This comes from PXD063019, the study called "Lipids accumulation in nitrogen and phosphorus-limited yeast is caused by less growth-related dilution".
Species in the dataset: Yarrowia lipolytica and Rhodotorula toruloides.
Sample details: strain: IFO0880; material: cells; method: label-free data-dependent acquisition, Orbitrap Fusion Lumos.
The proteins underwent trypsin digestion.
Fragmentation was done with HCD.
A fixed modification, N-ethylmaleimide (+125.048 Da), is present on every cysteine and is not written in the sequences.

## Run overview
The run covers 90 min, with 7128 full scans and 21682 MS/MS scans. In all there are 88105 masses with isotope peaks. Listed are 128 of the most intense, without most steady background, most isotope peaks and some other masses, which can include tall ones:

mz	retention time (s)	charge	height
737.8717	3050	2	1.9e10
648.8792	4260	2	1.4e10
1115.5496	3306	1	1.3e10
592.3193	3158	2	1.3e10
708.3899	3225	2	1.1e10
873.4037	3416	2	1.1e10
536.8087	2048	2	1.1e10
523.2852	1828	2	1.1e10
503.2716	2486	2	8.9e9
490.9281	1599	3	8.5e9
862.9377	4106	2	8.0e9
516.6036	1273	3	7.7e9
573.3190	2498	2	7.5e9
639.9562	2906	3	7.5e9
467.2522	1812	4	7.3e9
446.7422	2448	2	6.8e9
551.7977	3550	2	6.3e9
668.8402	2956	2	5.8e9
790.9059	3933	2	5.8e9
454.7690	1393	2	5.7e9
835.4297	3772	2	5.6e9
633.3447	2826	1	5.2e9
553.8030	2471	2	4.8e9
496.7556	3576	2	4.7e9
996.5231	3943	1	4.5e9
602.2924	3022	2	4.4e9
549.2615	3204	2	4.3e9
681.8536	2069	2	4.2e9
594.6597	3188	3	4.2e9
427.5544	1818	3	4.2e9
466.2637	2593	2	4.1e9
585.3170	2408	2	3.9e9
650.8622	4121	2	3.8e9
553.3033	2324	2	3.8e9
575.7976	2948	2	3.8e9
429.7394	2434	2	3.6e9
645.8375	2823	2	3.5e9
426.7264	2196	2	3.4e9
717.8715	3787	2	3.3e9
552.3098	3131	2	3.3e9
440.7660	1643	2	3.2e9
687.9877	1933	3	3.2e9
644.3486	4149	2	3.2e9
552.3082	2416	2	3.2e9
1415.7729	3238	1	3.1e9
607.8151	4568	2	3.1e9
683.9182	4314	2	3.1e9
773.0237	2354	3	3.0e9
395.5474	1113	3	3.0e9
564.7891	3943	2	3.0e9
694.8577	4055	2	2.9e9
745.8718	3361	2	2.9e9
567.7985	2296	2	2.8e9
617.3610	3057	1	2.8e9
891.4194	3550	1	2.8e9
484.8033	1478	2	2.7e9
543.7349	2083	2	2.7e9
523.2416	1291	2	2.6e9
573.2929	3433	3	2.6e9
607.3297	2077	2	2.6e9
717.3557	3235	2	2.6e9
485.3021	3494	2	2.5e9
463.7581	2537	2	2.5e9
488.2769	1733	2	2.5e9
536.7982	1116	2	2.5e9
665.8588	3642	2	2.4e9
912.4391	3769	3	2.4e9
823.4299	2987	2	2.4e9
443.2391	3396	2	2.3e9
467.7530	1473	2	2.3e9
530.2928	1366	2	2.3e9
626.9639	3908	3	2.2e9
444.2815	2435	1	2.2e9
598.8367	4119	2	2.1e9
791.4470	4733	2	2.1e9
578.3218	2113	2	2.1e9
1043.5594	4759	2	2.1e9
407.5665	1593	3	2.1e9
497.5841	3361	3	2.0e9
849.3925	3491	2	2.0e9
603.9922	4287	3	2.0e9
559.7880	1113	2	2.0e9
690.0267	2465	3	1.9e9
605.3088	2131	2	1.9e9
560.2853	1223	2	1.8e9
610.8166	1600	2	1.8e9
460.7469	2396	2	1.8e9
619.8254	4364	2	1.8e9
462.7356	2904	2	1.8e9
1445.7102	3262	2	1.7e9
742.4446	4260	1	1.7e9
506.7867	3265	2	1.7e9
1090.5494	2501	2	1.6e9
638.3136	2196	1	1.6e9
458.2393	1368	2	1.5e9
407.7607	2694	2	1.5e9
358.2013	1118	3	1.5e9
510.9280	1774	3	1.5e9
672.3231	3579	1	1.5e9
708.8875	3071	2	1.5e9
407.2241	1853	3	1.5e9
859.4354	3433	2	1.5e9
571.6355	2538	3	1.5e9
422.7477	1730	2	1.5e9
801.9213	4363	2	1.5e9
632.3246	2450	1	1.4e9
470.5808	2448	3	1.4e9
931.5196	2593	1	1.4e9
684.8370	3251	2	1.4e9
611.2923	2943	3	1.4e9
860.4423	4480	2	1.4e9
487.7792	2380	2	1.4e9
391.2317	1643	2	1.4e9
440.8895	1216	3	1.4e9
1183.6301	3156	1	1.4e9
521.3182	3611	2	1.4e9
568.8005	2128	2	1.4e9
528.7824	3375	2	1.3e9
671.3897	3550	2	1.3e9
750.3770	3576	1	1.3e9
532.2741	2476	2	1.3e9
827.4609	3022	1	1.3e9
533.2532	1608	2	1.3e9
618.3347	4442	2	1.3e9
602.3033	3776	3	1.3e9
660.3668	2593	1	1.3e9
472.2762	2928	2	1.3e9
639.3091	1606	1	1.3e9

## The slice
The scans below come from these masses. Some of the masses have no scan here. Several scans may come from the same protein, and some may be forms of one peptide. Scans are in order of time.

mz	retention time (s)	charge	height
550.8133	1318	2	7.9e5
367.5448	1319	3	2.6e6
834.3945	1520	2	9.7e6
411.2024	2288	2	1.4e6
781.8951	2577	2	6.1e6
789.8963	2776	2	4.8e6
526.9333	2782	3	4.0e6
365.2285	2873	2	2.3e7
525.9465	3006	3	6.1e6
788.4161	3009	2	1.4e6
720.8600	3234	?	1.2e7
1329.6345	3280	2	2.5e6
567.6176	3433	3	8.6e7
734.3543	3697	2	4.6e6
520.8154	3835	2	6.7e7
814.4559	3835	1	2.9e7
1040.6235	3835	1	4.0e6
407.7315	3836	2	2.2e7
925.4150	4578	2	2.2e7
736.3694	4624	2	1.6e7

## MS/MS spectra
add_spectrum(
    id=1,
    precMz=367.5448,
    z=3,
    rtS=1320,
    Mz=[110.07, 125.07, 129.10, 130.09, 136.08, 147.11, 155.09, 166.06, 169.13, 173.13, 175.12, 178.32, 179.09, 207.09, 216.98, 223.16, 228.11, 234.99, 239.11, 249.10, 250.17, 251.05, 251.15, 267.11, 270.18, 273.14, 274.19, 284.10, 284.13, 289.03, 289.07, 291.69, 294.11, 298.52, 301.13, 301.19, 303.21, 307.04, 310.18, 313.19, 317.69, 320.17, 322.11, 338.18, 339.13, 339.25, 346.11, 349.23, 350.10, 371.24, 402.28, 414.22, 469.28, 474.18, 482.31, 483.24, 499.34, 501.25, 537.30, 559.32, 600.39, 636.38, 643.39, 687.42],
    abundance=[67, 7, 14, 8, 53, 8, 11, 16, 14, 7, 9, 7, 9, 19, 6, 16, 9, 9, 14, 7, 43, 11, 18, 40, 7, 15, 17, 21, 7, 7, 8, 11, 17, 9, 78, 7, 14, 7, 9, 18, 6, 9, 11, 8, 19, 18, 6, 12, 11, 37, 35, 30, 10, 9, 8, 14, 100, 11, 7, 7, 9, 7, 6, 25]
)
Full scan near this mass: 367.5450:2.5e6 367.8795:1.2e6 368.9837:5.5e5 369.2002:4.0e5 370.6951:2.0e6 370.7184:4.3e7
Candidate peptides:
* YHLSTPVRK [firm]
Source protein: Arp2/3 complex 34 kDa subunit (FGENESH: predicted gene_15.254, A0A0K3CQY0)
What each peak is:
- imm. H, 110.07
- y1-18, 129.10
- y1-17, 130.09
- imm. Y, 136.08
- y1, 147.11
- int HL-28, 223.16
- y4^2, 250.17
- int HL, 251.15
- a2, 273.14
- y5-18^2, 291.69
- b2, 301.13
- y2, 303.21
- y8^3, 313.19
- int HLS-18, 320.17
- int HLS, 338.18
- y3, 402.28
- b3, 414.22
- y8^2, 469.28
- y4-17, 482.31
- b4-18, 483.24
- y4, 499.34
- b4, 501.25
- y5, 600.39
- y6, 687.42

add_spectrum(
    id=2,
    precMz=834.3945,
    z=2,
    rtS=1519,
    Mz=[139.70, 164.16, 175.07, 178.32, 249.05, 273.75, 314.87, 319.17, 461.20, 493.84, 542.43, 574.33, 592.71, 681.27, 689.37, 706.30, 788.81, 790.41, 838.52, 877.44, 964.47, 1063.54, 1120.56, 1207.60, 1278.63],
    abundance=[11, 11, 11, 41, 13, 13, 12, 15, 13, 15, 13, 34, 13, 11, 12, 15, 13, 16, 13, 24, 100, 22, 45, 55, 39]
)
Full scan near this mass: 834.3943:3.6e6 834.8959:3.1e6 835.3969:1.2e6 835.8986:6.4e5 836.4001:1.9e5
Candidate peptides:
* SSSQASGVSSTN(+0.98)GVVGSR [firm]
Source protein: Galactose oxidase (FGENESH: predicted gene_13.137, A0A0K3CT90)
What each peak is:
- b2, 175.07
- y3, 319.17
- b5, 461.20
- y6, 574.33
- y7, 689.37
- y8, 790.41
- y9, 877.44
- y10, 964.47
- y11, 1063.54
- y12, 1120.56
- y13, 1207.60
- y14, 1278.63

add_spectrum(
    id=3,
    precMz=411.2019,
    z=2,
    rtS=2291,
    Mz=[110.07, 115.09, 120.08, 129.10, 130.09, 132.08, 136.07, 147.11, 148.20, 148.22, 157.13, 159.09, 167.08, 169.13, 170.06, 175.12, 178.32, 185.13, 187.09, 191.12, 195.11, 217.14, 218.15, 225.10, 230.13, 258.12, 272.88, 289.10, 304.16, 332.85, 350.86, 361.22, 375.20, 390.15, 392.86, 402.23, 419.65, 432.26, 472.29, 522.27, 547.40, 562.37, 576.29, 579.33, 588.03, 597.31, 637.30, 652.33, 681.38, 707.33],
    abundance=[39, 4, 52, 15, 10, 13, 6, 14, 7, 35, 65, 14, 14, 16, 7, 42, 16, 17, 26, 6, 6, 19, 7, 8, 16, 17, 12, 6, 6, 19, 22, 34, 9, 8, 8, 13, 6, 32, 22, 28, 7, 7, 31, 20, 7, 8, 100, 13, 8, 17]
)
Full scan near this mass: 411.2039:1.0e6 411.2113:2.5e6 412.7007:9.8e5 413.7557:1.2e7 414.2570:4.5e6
Candidate peptides: no confident match

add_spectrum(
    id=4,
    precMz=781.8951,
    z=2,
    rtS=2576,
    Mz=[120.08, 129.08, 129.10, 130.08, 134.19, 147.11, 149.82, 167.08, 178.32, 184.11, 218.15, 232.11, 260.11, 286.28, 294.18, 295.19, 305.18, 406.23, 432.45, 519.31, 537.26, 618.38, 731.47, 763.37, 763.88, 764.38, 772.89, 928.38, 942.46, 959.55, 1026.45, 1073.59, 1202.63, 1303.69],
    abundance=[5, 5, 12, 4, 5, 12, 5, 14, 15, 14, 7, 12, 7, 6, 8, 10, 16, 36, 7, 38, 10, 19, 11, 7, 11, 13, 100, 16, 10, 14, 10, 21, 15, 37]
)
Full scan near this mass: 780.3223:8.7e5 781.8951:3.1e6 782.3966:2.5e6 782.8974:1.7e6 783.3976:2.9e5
Candidate peptides:
* QMTENNNLVITSAK [firm]
Source protein: Fimbrin (FGENESH: predicted gene_16.53, A0A0K3CV51)
What each peak is:
- y1-18, 129.10
- y1-17, 130.08
- y1, 147.11
- y2, 218.15
- a2, 232.11
- b2, 260.11
- y3, 305.18
- y4, 406.23
- y5, 519.31
- y6, 618.38
- y7, 731.47
- parent-18^2, 772.89
- b8-17, 928.38
- y9, 959.55
- y10, 1073.59
- y11, 1202.63
- y12, 1303.69

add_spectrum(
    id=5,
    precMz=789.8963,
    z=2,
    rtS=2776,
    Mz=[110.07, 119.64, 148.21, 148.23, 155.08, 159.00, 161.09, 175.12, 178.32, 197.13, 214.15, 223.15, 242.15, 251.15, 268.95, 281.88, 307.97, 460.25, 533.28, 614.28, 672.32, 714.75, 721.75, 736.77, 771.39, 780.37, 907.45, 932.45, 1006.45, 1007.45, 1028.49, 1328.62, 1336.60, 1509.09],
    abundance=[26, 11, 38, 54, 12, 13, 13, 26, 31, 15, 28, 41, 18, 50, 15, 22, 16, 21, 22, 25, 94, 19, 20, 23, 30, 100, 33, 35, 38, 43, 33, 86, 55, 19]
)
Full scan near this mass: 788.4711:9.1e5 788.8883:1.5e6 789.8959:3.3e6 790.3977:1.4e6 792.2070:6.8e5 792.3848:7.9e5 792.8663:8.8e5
Candidate peptides:
* HINSVLAGDPDIGDR [good]
Source protein: Fimbrin (FGENESH: predicted gene_16.53, A0A0K3CV51)
What each peak is:
- imm. H, 110.07
- y1, 175.12
- a2, 223.15
- int LAG, 242.15
- b2, 251.15
- y4, 460.25
- b5-18, 533.28
- y6, 672.32
- b9, 907.45
- y10, 1028.49
- y13, 1328.62

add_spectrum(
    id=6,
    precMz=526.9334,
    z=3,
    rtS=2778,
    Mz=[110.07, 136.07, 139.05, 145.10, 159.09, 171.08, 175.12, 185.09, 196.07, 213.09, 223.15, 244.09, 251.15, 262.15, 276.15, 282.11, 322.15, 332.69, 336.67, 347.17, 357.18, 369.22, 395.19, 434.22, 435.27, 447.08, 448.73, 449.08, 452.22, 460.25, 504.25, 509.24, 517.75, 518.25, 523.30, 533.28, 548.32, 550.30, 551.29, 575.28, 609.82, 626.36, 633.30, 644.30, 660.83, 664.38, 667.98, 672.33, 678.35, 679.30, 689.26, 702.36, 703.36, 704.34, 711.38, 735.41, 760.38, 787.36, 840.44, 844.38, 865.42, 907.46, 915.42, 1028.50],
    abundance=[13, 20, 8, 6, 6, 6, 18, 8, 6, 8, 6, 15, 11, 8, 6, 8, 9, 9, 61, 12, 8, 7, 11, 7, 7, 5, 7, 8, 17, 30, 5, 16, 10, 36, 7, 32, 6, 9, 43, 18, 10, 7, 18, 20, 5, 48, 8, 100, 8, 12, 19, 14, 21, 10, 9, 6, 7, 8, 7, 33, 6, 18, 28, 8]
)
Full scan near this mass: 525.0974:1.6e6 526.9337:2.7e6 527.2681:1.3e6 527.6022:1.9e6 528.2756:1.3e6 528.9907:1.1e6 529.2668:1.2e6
The same neutral mass as scan 5, at another charge and at about the same time. Shared peaks include that scan's b2, b9, y1, y4, y6 and y10.
Candidate peptides:
* HINSVLAGDPDIGDR [firm]
Source protein: Fimbrin (FGENESH: predicted gene_16.53, A0A0K3CV51)
What each peak is:
- imm. H, 110.07
- y1, 175.12
- int DP-28, 185.09
- int DP, 213.09
- a2, 223.15
- int AGD, 244.09
- b2, 251.15
- b5^2, 276.15
- b6^2, 332.69
- y6^2, 336.67
- y3, 347.17
- int LAGD, 357.18
- b4-18, 434.22
- b4, 452.22
- y4, 460.25
- a5, 523.30
- b5-18, 533.28
- b5, 551.29
- y5, 575.28
- b6, 664.38
- y6, 672.33
- b7, 735.41
- y7, 787.36
- y8, 844.38
- b9, 907.46
- y9, 915.42
- y10, 1028.50

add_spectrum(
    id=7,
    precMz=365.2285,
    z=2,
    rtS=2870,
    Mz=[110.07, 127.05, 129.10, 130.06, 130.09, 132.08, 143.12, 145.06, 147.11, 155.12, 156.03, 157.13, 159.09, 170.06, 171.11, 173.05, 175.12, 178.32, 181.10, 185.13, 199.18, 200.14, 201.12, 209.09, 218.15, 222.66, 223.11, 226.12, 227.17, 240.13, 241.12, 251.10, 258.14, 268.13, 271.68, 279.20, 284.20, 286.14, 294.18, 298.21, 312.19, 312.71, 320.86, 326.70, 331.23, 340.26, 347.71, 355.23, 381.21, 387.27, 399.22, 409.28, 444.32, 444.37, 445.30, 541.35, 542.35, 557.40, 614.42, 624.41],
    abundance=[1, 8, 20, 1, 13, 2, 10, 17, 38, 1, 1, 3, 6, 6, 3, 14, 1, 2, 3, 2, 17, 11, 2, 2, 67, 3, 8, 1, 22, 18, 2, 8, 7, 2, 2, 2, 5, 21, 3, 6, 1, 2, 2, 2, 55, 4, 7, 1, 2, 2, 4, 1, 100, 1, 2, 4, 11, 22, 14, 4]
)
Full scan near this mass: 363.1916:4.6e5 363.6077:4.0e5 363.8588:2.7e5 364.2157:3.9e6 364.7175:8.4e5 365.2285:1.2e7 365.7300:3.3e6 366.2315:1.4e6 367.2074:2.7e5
Candidate peptides:
* DGLLLAK [tentative]
* DGILLAK [tentative]
Leucine and isoleucine cannot be told apart here.
Source protein: Fimbrin (FGENESH: predicted gene_16.53, A0A0K3CV51)
What each peak is (best match):
- y1-18, 129.10
- y1-17, 130.09
- int GL-28, 143.12
- a2, 145.06
- y1, 147.11
- int LA-28, 157.13
- int GL, 171.11
- b2, 173.05
- int LA, 185.13
- int LL-28, 199.18
- y2-18, 200.14
- y2-17, 201.12
- y2, 218.15
- y4^2, 222.66
- int LL, 227.17
- a3, 258.14
- b3-18, 268.13
- y5^2, 279.20
- int GLL, 284.20
- b3, 286.14
- int LLA, 298.21
- y3, 331.23
- int LLL, 340.26
- b4-18, 381.21
- b4, 399.22
- y4, 444.32
- y5, 557.40
- y6, 614.42

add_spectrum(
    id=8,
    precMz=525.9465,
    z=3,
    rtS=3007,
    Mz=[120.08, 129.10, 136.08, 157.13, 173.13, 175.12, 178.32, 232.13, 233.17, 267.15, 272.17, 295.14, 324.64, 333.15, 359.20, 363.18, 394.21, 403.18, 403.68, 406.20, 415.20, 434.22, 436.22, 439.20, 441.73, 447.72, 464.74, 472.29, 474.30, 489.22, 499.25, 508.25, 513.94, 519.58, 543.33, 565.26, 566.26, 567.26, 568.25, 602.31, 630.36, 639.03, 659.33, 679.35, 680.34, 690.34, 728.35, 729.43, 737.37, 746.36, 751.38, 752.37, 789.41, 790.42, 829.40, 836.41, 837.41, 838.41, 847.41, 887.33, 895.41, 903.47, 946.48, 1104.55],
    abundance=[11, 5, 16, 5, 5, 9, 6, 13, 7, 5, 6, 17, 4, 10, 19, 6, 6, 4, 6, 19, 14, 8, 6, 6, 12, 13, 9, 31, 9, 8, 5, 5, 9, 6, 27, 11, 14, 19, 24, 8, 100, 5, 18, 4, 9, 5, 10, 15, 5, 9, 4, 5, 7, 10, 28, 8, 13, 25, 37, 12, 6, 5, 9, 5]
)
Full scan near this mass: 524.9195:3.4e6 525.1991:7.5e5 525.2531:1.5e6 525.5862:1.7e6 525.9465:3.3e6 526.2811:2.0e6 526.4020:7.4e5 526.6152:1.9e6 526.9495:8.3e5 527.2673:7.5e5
Candidate peptides:
* RNMSLGSTVSALSPR [firm]
Source protein: Galactose oxidase (FGENESH: predicted gene_13.137, A0A0K3CT90)
What each peak is:
- y1, 175.12
- y2, 272.17
- y3, 359.20
- b8-18^2, 415.20
- b9-18^2, 464.74
- y4, 472.29
- b4, 489.22
- b10-18^2, 508.25
- y5, 543.33
- b5, 602.31
- y6, 630.36
- b6, 659.33
- b7-18, 728.35
- y7, 729.43
- b7, 746.36
- b8-18, 829.40
- b8, 847.41
- b9, 946.48
- b11, 1104.55

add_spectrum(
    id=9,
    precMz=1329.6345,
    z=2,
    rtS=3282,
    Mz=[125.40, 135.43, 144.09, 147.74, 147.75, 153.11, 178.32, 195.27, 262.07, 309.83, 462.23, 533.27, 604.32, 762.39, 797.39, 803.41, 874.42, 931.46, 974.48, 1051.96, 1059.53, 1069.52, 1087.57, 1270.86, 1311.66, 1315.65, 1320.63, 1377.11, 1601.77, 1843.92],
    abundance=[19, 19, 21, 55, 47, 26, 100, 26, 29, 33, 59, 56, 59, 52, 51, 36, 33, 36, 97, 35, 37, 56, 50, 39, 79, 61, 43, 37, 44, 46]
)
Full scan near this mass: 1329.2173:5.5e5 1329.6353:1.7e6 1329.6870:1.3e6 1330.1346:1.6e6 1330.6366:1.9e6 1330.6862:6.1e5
Candidate peptides:
* GGALSGLMGAGGGAGASAGAGAGAGAGAAAAGGSGGK [good]
Source protein: Fimbrin (FGENESH: predicted gene_16.53, A0A0K3CV51)
What each peak is:
- y6, 462.23
- y7, 533.27
- y8, 604.32
- b10-18, 797.39
- y11, 803.41
- y12, 874.42
- y13, 931.46
- y15, 1059.53
- y19, 1315.65
- parent-18^2, 1320.63
- y23, 1601.77

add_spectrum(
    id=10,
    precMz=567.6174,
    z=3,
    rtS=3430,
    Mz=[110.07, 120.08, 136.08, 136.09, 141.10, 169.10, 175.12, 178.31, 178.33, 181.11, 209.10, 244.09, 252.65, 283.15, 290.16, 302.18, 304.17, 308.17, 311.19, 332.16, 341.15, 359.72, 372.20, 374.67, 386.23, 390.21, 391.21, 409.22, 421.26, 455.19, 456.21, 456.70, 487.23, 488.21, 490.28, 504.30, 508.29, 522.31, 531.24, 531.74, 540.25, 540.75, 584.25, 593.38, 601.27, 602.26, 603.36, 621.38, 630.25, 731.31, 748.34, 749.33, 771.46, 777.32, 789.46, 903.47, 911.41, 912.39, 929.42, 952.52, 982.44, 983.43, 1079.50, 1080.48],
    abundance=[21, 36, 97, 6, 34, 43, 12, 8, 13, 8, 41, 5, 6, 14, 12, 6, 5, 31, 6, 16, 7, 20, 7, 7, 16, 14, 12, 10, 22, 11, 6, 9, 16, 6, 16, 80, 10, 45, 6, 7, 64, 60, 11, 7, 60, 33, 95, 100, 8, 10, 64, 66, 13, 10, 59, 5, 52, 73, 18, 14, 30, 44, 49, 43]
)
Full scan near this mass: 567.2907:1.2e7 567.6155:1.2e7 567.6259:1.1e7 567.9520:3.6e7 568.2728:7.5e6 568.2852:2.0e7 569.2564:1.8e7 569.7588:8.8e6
Candidate peptides:
* HAVITVPAYFN(-17.03)DSQR [fair]
Source protein: Iron-sulfur cluster biogenesis chaperone, mitochondrial (RHTO0S_10e00210g, A0A061B5K6), if the peptide is right
What each peak is:
- imm. H, 110.07
- imm. F, 120.08
- imm. Y, 136.08
- int PA-28, 141.10
- int PA, 169.10
- y1, 175.12
- a2, 181.11
- b2, 209.10
- b5-18^2, 252.65
- b3-18, 290.16
- b6-18^2, 302.18
- b3, 308.17
- b6^2, 311.19
- int PAY, 332.16
- b7^2, 359.72
- y3-18, 372.20
- b8-18^2, 386.23
- y3, 390.21
- b4, 421.26
- y7^2, 456.70
- y4-18, 487.23
- y4-17, 488.21
- b5-18, 504.30
- b5, 522.31
- y9-18^2, 531.74
- y9^2, 540.75
- y5-18, 584.25
- y5, 602.26
- b6-18, 603.36
- b6, 621.38
- y6-18, 731.31
- y6, 749.33
- b8-18, 771.46
- b8, 789.46
- y7, 912.39
- b9, 952.52
- y8, 983.43
- y9, 1080.48

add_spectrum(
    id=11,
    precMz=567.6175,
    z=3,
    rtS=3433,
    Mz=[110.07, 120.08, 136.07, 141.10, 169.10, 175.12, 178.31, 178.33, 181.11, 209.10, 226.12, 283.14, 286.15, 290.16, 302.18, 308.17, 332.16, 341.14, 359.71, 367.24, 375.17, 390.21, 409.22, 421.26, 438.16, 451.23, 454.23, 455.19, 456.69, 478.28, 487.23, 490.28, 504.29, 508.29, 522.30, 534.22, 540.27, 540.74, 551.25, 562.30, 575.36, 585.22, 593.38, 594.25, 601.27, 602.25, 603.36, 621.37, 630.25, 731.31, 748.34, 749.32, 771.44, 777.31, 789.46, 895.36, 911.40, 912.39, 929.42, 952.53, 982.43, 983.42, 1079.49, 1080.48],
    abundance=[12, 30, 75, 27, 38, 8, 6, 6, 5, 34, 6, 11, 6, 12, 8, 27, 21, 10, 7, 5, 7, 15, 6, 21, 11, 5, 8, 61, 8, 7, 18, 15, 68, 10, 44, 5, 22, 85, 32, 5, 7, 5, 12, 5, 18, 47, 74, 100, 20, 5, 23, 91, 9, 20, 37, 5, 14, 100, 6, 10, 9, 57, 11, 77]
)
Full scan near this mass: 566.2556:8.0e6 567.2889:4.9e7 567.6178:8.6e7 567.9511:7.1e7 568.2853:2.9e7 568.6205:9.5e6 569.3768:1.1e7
Candidate peptides:
* HAVITVPAYFN(-17.03)DSQR [fair]
Source protein: Iron-sulfur cluster biogenesis chaperone, mitochondrial (RHTO0S_10e00210g, A0A061B5K6), if the peptide is right
What each peak is:
- imm. H, 110.07
- imm. F, 120.08
- imm. Y, 136.07
- int PA-28, 141.10
- int PA, 169.10
- y1, 175.12
- a2, 181.11
- b2, 209.10
- y2-17, 286.15
- b3-18, 290.16
- b6-18^2, 302.18
- b3, 308.17
- int PAY, 332.16
- b7^2, 359.71
- y6^2, 375.17
- y3, 390.21
- b4, 421.26
- y7^2, 456.69
- y4-18, 487.23
- b5-18, 504.29
- b5, 522.30
- y9^2, 540.74
- y5-17, 585.22
- a6, 593.38
- y5, 602.25
- b6-18, 603.36
- b6, 621.37
- y6-18, 731.31
- y6, 749.32
- b8-18, 771.44
- b8, 789.46
- y7-17, 895.36
- y7, 912.39
- b9, 952.53
- y8, 983.42
- y9, 1080.48

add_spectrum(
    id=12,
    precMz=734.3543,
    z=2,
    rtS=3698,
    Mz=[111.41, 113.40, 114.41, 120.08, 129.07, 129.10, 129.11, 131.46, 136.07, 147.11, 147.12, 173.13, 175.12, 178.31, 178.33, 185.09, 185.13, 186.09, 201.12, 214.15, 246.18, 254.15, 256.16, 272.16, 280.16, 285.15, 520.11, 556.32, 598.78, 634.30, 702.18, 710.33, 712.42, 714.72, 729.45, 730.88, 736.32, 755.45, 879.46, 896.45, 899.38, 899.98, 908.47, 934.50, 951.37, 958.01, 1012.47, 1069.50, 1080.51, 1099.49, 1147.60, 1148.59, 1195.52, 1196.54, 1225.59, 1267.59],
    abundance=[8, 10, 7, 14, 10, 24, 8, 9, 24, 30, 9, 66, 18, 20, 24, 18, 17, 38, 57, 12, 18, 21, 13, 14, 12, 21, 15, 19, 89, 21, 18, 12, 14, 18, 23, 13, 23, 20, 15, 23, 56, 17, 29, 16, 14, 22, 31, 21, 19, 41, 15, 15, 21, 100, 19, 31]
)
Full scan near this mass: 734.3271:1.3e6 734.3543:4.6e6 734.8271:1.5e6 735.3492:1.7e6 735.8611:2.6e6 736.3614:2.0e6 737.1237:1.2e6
Candidate peptides:
* SLAPSIYEMDDVK [firm]
Source protein: DNA helicase (FGENESH: predicted gene_4.171, A0A0K3C9U6)
What each peak is:
- y1-18, 129.10
- imm. Y, 136.07
- y1, 147.11
- a2, 173.13
- int PS, 185.09
- int LA, 185.13
- b2, 201.12
- y2, 246.18
- b3-18, 254.15
- b3, 272.16
- y10^2, 598.78
- y11^2, 634.30
- y6, 736.32
- y7, 899.38
- y8, 1012.47
- y9, 1099.49
- y10, 1196.54
- y11, 1267.59

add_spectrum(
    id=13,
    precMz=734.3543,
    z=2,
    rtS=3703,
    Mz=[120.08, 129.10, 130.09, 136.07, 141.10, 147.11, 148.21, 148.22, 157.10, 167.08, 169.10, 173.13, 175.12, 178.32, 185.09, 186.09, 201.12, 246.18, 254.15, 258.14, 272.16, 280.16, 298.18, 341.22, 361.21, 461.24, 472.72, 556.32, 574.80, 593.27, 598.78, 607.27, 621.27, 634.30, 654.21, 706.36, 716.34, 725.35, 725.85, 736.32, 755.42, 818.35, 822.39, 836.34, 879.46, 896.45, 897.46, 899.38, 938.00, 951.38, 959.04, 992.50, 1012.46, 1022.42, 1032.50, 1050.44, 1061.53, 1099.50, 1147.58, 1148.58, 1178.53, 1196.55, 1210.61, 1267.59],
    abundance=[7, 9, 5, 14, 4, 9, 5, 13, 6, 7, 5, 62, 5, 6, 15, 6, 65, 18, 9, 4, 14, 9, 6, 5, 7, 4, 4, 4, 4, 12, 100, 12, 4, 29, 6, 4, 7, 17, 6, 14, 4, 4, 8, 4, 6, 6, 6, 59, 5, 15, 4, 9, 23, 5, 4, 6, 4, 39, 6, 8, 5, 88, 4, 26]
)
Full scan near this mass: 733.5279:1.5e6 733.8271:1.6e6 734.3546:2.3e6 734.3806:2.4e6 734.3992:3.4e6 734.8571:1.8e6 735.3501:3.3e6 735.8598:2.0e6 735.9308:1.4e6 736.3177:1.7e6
The same precursor as scan 12 and at about the same time. Recurring here: that scan's y6, y7, y8, y9, y10, y10^2, y11 and y11^2.
Candidate peptides:
* SLAPSIYEMDDVK [firm]
Source protein: DNA helicase (FGENESH: predicted gene_4.171, A0A0K3C9U6)
What each peak is:
- y1-18, 129.10
- y1-17, 130.09
- imm. Y, 136.07
- int AP-28, 141.10
- y1, 147.11
- int PS-28, 157.10
- int PS-18, 167.08
- int AP, 169.10
- a2, 173.13
- int PS, 185.09
- b2, 201.12
- y2, 246.18
- b3-18, 254.15
- b3, 272.16
- int PSI-18, 280.16
- int PSI, 298.18
- y3, 361.21
- int PSIY, 461.24
- y10^2, 598.78
- y5, 607.27
- y11^2, 634.30
- parent-18^2, 725.35
- parent-17^2, 725.85
- y6, 736.32
- y7, 899.38
- y8, 1012.46
- y9, 1099.50
- y10-18, 1178.53
- y10, 1196.55
- y11, 1267.59

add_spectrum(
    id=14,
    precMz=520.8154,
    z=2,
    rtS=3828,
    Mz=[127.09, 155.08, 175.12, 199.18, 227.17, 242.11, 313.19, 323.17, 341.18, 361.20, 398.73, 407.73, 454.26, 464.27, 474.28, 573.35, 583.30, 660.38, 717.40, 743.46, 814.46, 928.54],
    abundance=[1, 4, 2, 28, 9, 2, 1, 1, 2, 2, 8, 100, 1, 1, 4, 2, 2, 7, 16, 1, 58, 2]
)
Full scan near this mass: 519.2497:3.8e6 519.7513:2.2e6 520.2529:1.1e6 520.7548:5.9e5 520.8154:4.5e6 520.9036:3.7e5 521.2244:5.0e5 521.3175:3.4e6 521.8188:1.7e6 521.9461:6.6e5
Candidate peptides:
* IIPGSVIWR [firm]
Source protein: Fimbrin (FGENESH: predicted gene_16.53, A0A0K3CV51)
What each peak is:
- int PG-28, 127.09
- int PG, 155.08
- y1, 175.12
- a2, 199.18
- b2, 227.17
- int PGS, 242.11
- int PGSV, 341.18
- y2, 361.20
- y7-18^2, 398.73
- y7^2, 407.73
- int PGSVI, 454.26
- y8^2, 464.27
- y3, 474.28
- y4, 573.35
- y5, 660.38
- y6, 717.40
- y7, 814.46

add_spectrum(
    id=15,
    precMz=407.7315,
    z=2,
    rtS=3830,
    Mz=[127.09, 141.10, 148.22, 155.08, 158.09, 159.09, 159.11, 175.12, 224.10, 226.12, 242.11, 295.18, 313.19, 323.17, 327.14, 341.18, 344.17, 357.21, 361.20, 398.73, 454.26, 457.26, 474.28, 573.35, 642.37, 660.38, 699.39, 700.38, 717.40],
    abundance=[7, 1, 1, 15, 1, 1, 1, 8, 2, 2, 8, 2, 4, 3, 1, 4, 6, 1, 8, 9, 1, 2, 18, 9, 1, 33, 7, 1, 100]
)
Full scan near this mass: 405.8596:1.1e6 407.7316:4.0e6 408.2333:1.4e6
Compared with scan 14, the neutral mass is about 226.17 Da lighter. The two peak together, so the shorter may have broken off the longer in the ion source. Shared peaks include scan 14's y1, y2, y3, y4, y5 and y6.
Candidate peptides:
* PGSVIWR [firm]
Source protein: Fimbrin (FGENESH: predicted gene_16.53, A0A0K3CV51)
What each peak is:
- a2, 127.09
- b2, 155.08
- y1-17, 158.09
- imm. W, 159.09
- y1, 175.12
- b3-18, 224.10
- b3, 242.11
- a4, 313.19
- b4-18, 323.17
- b4, 341.18
- y2-17, 344.17
- int GSVI, 357.21
- y2, 361.20
- parent-18^2, 398.73
- b5, 454.26
- y3-17, 457.26
- y3, 474.28
- y4, 573.35
- y5-18, 642.37
- y5, 660.38
- y6-18, 699.39
- y6-17, 700.38
- y6, 717.40

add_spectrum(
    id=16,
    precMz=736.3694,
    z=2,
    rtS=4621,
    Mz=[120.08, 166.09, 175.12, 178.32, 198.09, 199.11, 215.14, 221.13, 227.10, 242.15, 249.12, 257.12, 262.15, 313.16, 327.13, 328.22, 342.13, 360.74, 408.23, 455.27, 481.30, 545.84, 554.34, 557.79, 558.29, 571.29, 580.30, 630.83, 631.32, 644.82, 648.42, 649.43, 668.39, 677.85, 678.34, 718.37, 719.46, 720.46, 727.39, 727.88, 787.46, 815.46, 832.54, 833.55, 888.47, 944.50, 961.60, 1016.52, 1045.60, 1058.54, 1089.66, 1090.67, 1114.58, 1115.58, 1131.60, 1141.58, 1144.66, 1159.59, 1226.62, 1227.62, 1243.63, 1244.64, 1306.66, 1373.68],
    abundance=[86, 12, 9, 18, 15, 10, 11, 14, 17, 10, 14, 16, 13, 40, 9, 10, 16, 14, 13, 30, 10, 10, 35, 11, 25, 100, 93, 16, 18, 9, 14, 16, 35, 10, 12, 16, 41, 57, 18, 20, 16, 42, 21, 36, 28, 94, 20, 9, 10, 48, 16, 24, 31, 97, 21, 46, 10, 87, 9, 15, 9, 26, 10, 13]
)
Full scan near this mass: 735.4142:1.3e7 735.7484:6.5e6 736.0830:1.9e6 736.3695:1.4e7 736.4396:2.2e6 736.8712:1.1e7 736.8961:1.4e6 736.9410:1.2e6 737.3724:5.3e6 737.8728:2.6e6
Candidate peptides:
* RQAVVNFENTFF [firm]
Source protein: Iron-sulfur cluster biogenesis chaperone, mitochondrial (RHTO0S_10e00210g, A0A061B5K6)
What each peak is:
- imm. F, 120.08
- y1, 166.09
- int TF-28, 221.13
- int TF, 249.12
- y2, 313.16
- b7^2, 408.23
- b4, 455.27
- b5, 554.34
- b10-18^2, 571.29
- b10^2, 580.30
- b11-18^2, 644.82
- b6, 668.39
- a7, 787.46
- b7, 815.46
- b8, 944.50
- b9, 1058.54
- a10, 1131.60
- b10-18, 1141.58
- b10, 1159.59
- b11, 1306.66

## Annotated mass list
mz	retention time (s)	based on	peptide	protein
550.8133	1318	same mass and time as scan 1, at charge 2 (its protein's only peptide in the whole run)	YHLSTPVRK	Arp2/3 complex 34 kDa subunit (A0A0K3CQY0) (rests on one peptide)
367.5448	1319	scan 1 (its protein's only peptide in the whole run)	YHLSTPVRK	Arp2/3 complex 34 kDa subunit (A0A0K3CQY0) (rests on one peptide)
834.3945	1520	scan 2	SSSQASGVSSTN(+0.98)GVVGSR	Galactose oxidase (A0A0K3CT90)
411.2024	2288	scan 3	no label	-
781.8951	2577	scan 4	QMTENNNLVITSAK	Fimbrin (A0A0K3CV51)
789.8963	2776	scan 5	HINSVLAGDPDIGDR	Fimbrin (A0A0K3CV51)
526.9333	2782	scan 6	HINSVLAGDPDIGDR	Fimbrin (A0A0K3CV51)
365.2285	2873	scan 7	DGLLLAK (I or L uncertain)	Fimbrin (A0A0K3CV51)
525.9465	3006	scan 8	RNMSLGSTVSALSPR	Galactose oxidase (A0A0K3CT90)
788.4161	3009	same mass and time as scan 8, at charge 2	RNMSLGSTVSALSPR	Galactose oxidase (A0A0K3CT90)
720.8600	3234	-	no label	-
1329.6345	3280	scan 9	GGALSGLMGAGGGAGASAGAGAGAGAGAAAAGGSGGK	Fimbrin (A0A0K3CV51)
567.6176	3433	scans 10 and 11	HAVITVPAYFN(-17.03)DSQR (uncertain)	Iron-sulfur cluster biogenesis chaperone, mitochondrial (A0A061B5K6), if the peptide is right
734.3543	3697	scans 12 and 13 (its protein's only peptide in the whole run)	SLAPSIYEMDDVK	DNA helicase (A0A0K3C9U6) (rests on one peptide)
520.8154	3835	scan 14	IIPGSVIWR	Fimbrin (A0A0K3CV51)
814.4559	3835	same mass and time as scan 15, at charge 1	PGSVIWR	Fimbrin (A0A0K3CV51)
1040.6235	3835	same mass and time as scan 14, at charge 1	IIPGSVIWR	Fimbrin (A0A0K3CV51)
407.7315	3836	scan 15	PGSVIWR	Fimbrin (A0A0K3CV51)
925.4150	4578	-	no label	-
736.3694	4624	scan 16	RQAVVNFENTFF	Iron-sulfur cluster biogenesis chaperone, mitochondrial (A0A061B5K6)

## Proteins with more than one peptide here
- Scans 2 and 8: 2 peptides of Galactose oxidase (FGENESH: predicted gene_13.137, A0A0K3CT90). These scans cover residues 614-628 and 679-696 of its 840 residues.
- Scans 4, 5, 6, 7, 9, 14 and 15: 6 peptides of Fimbrin (FGENESH: predicted gene_16.53, A0A0K3CV51). These scans cover residues 104-140, 165-179, 195-201, 240-253 and 478-486 of its 672 residues.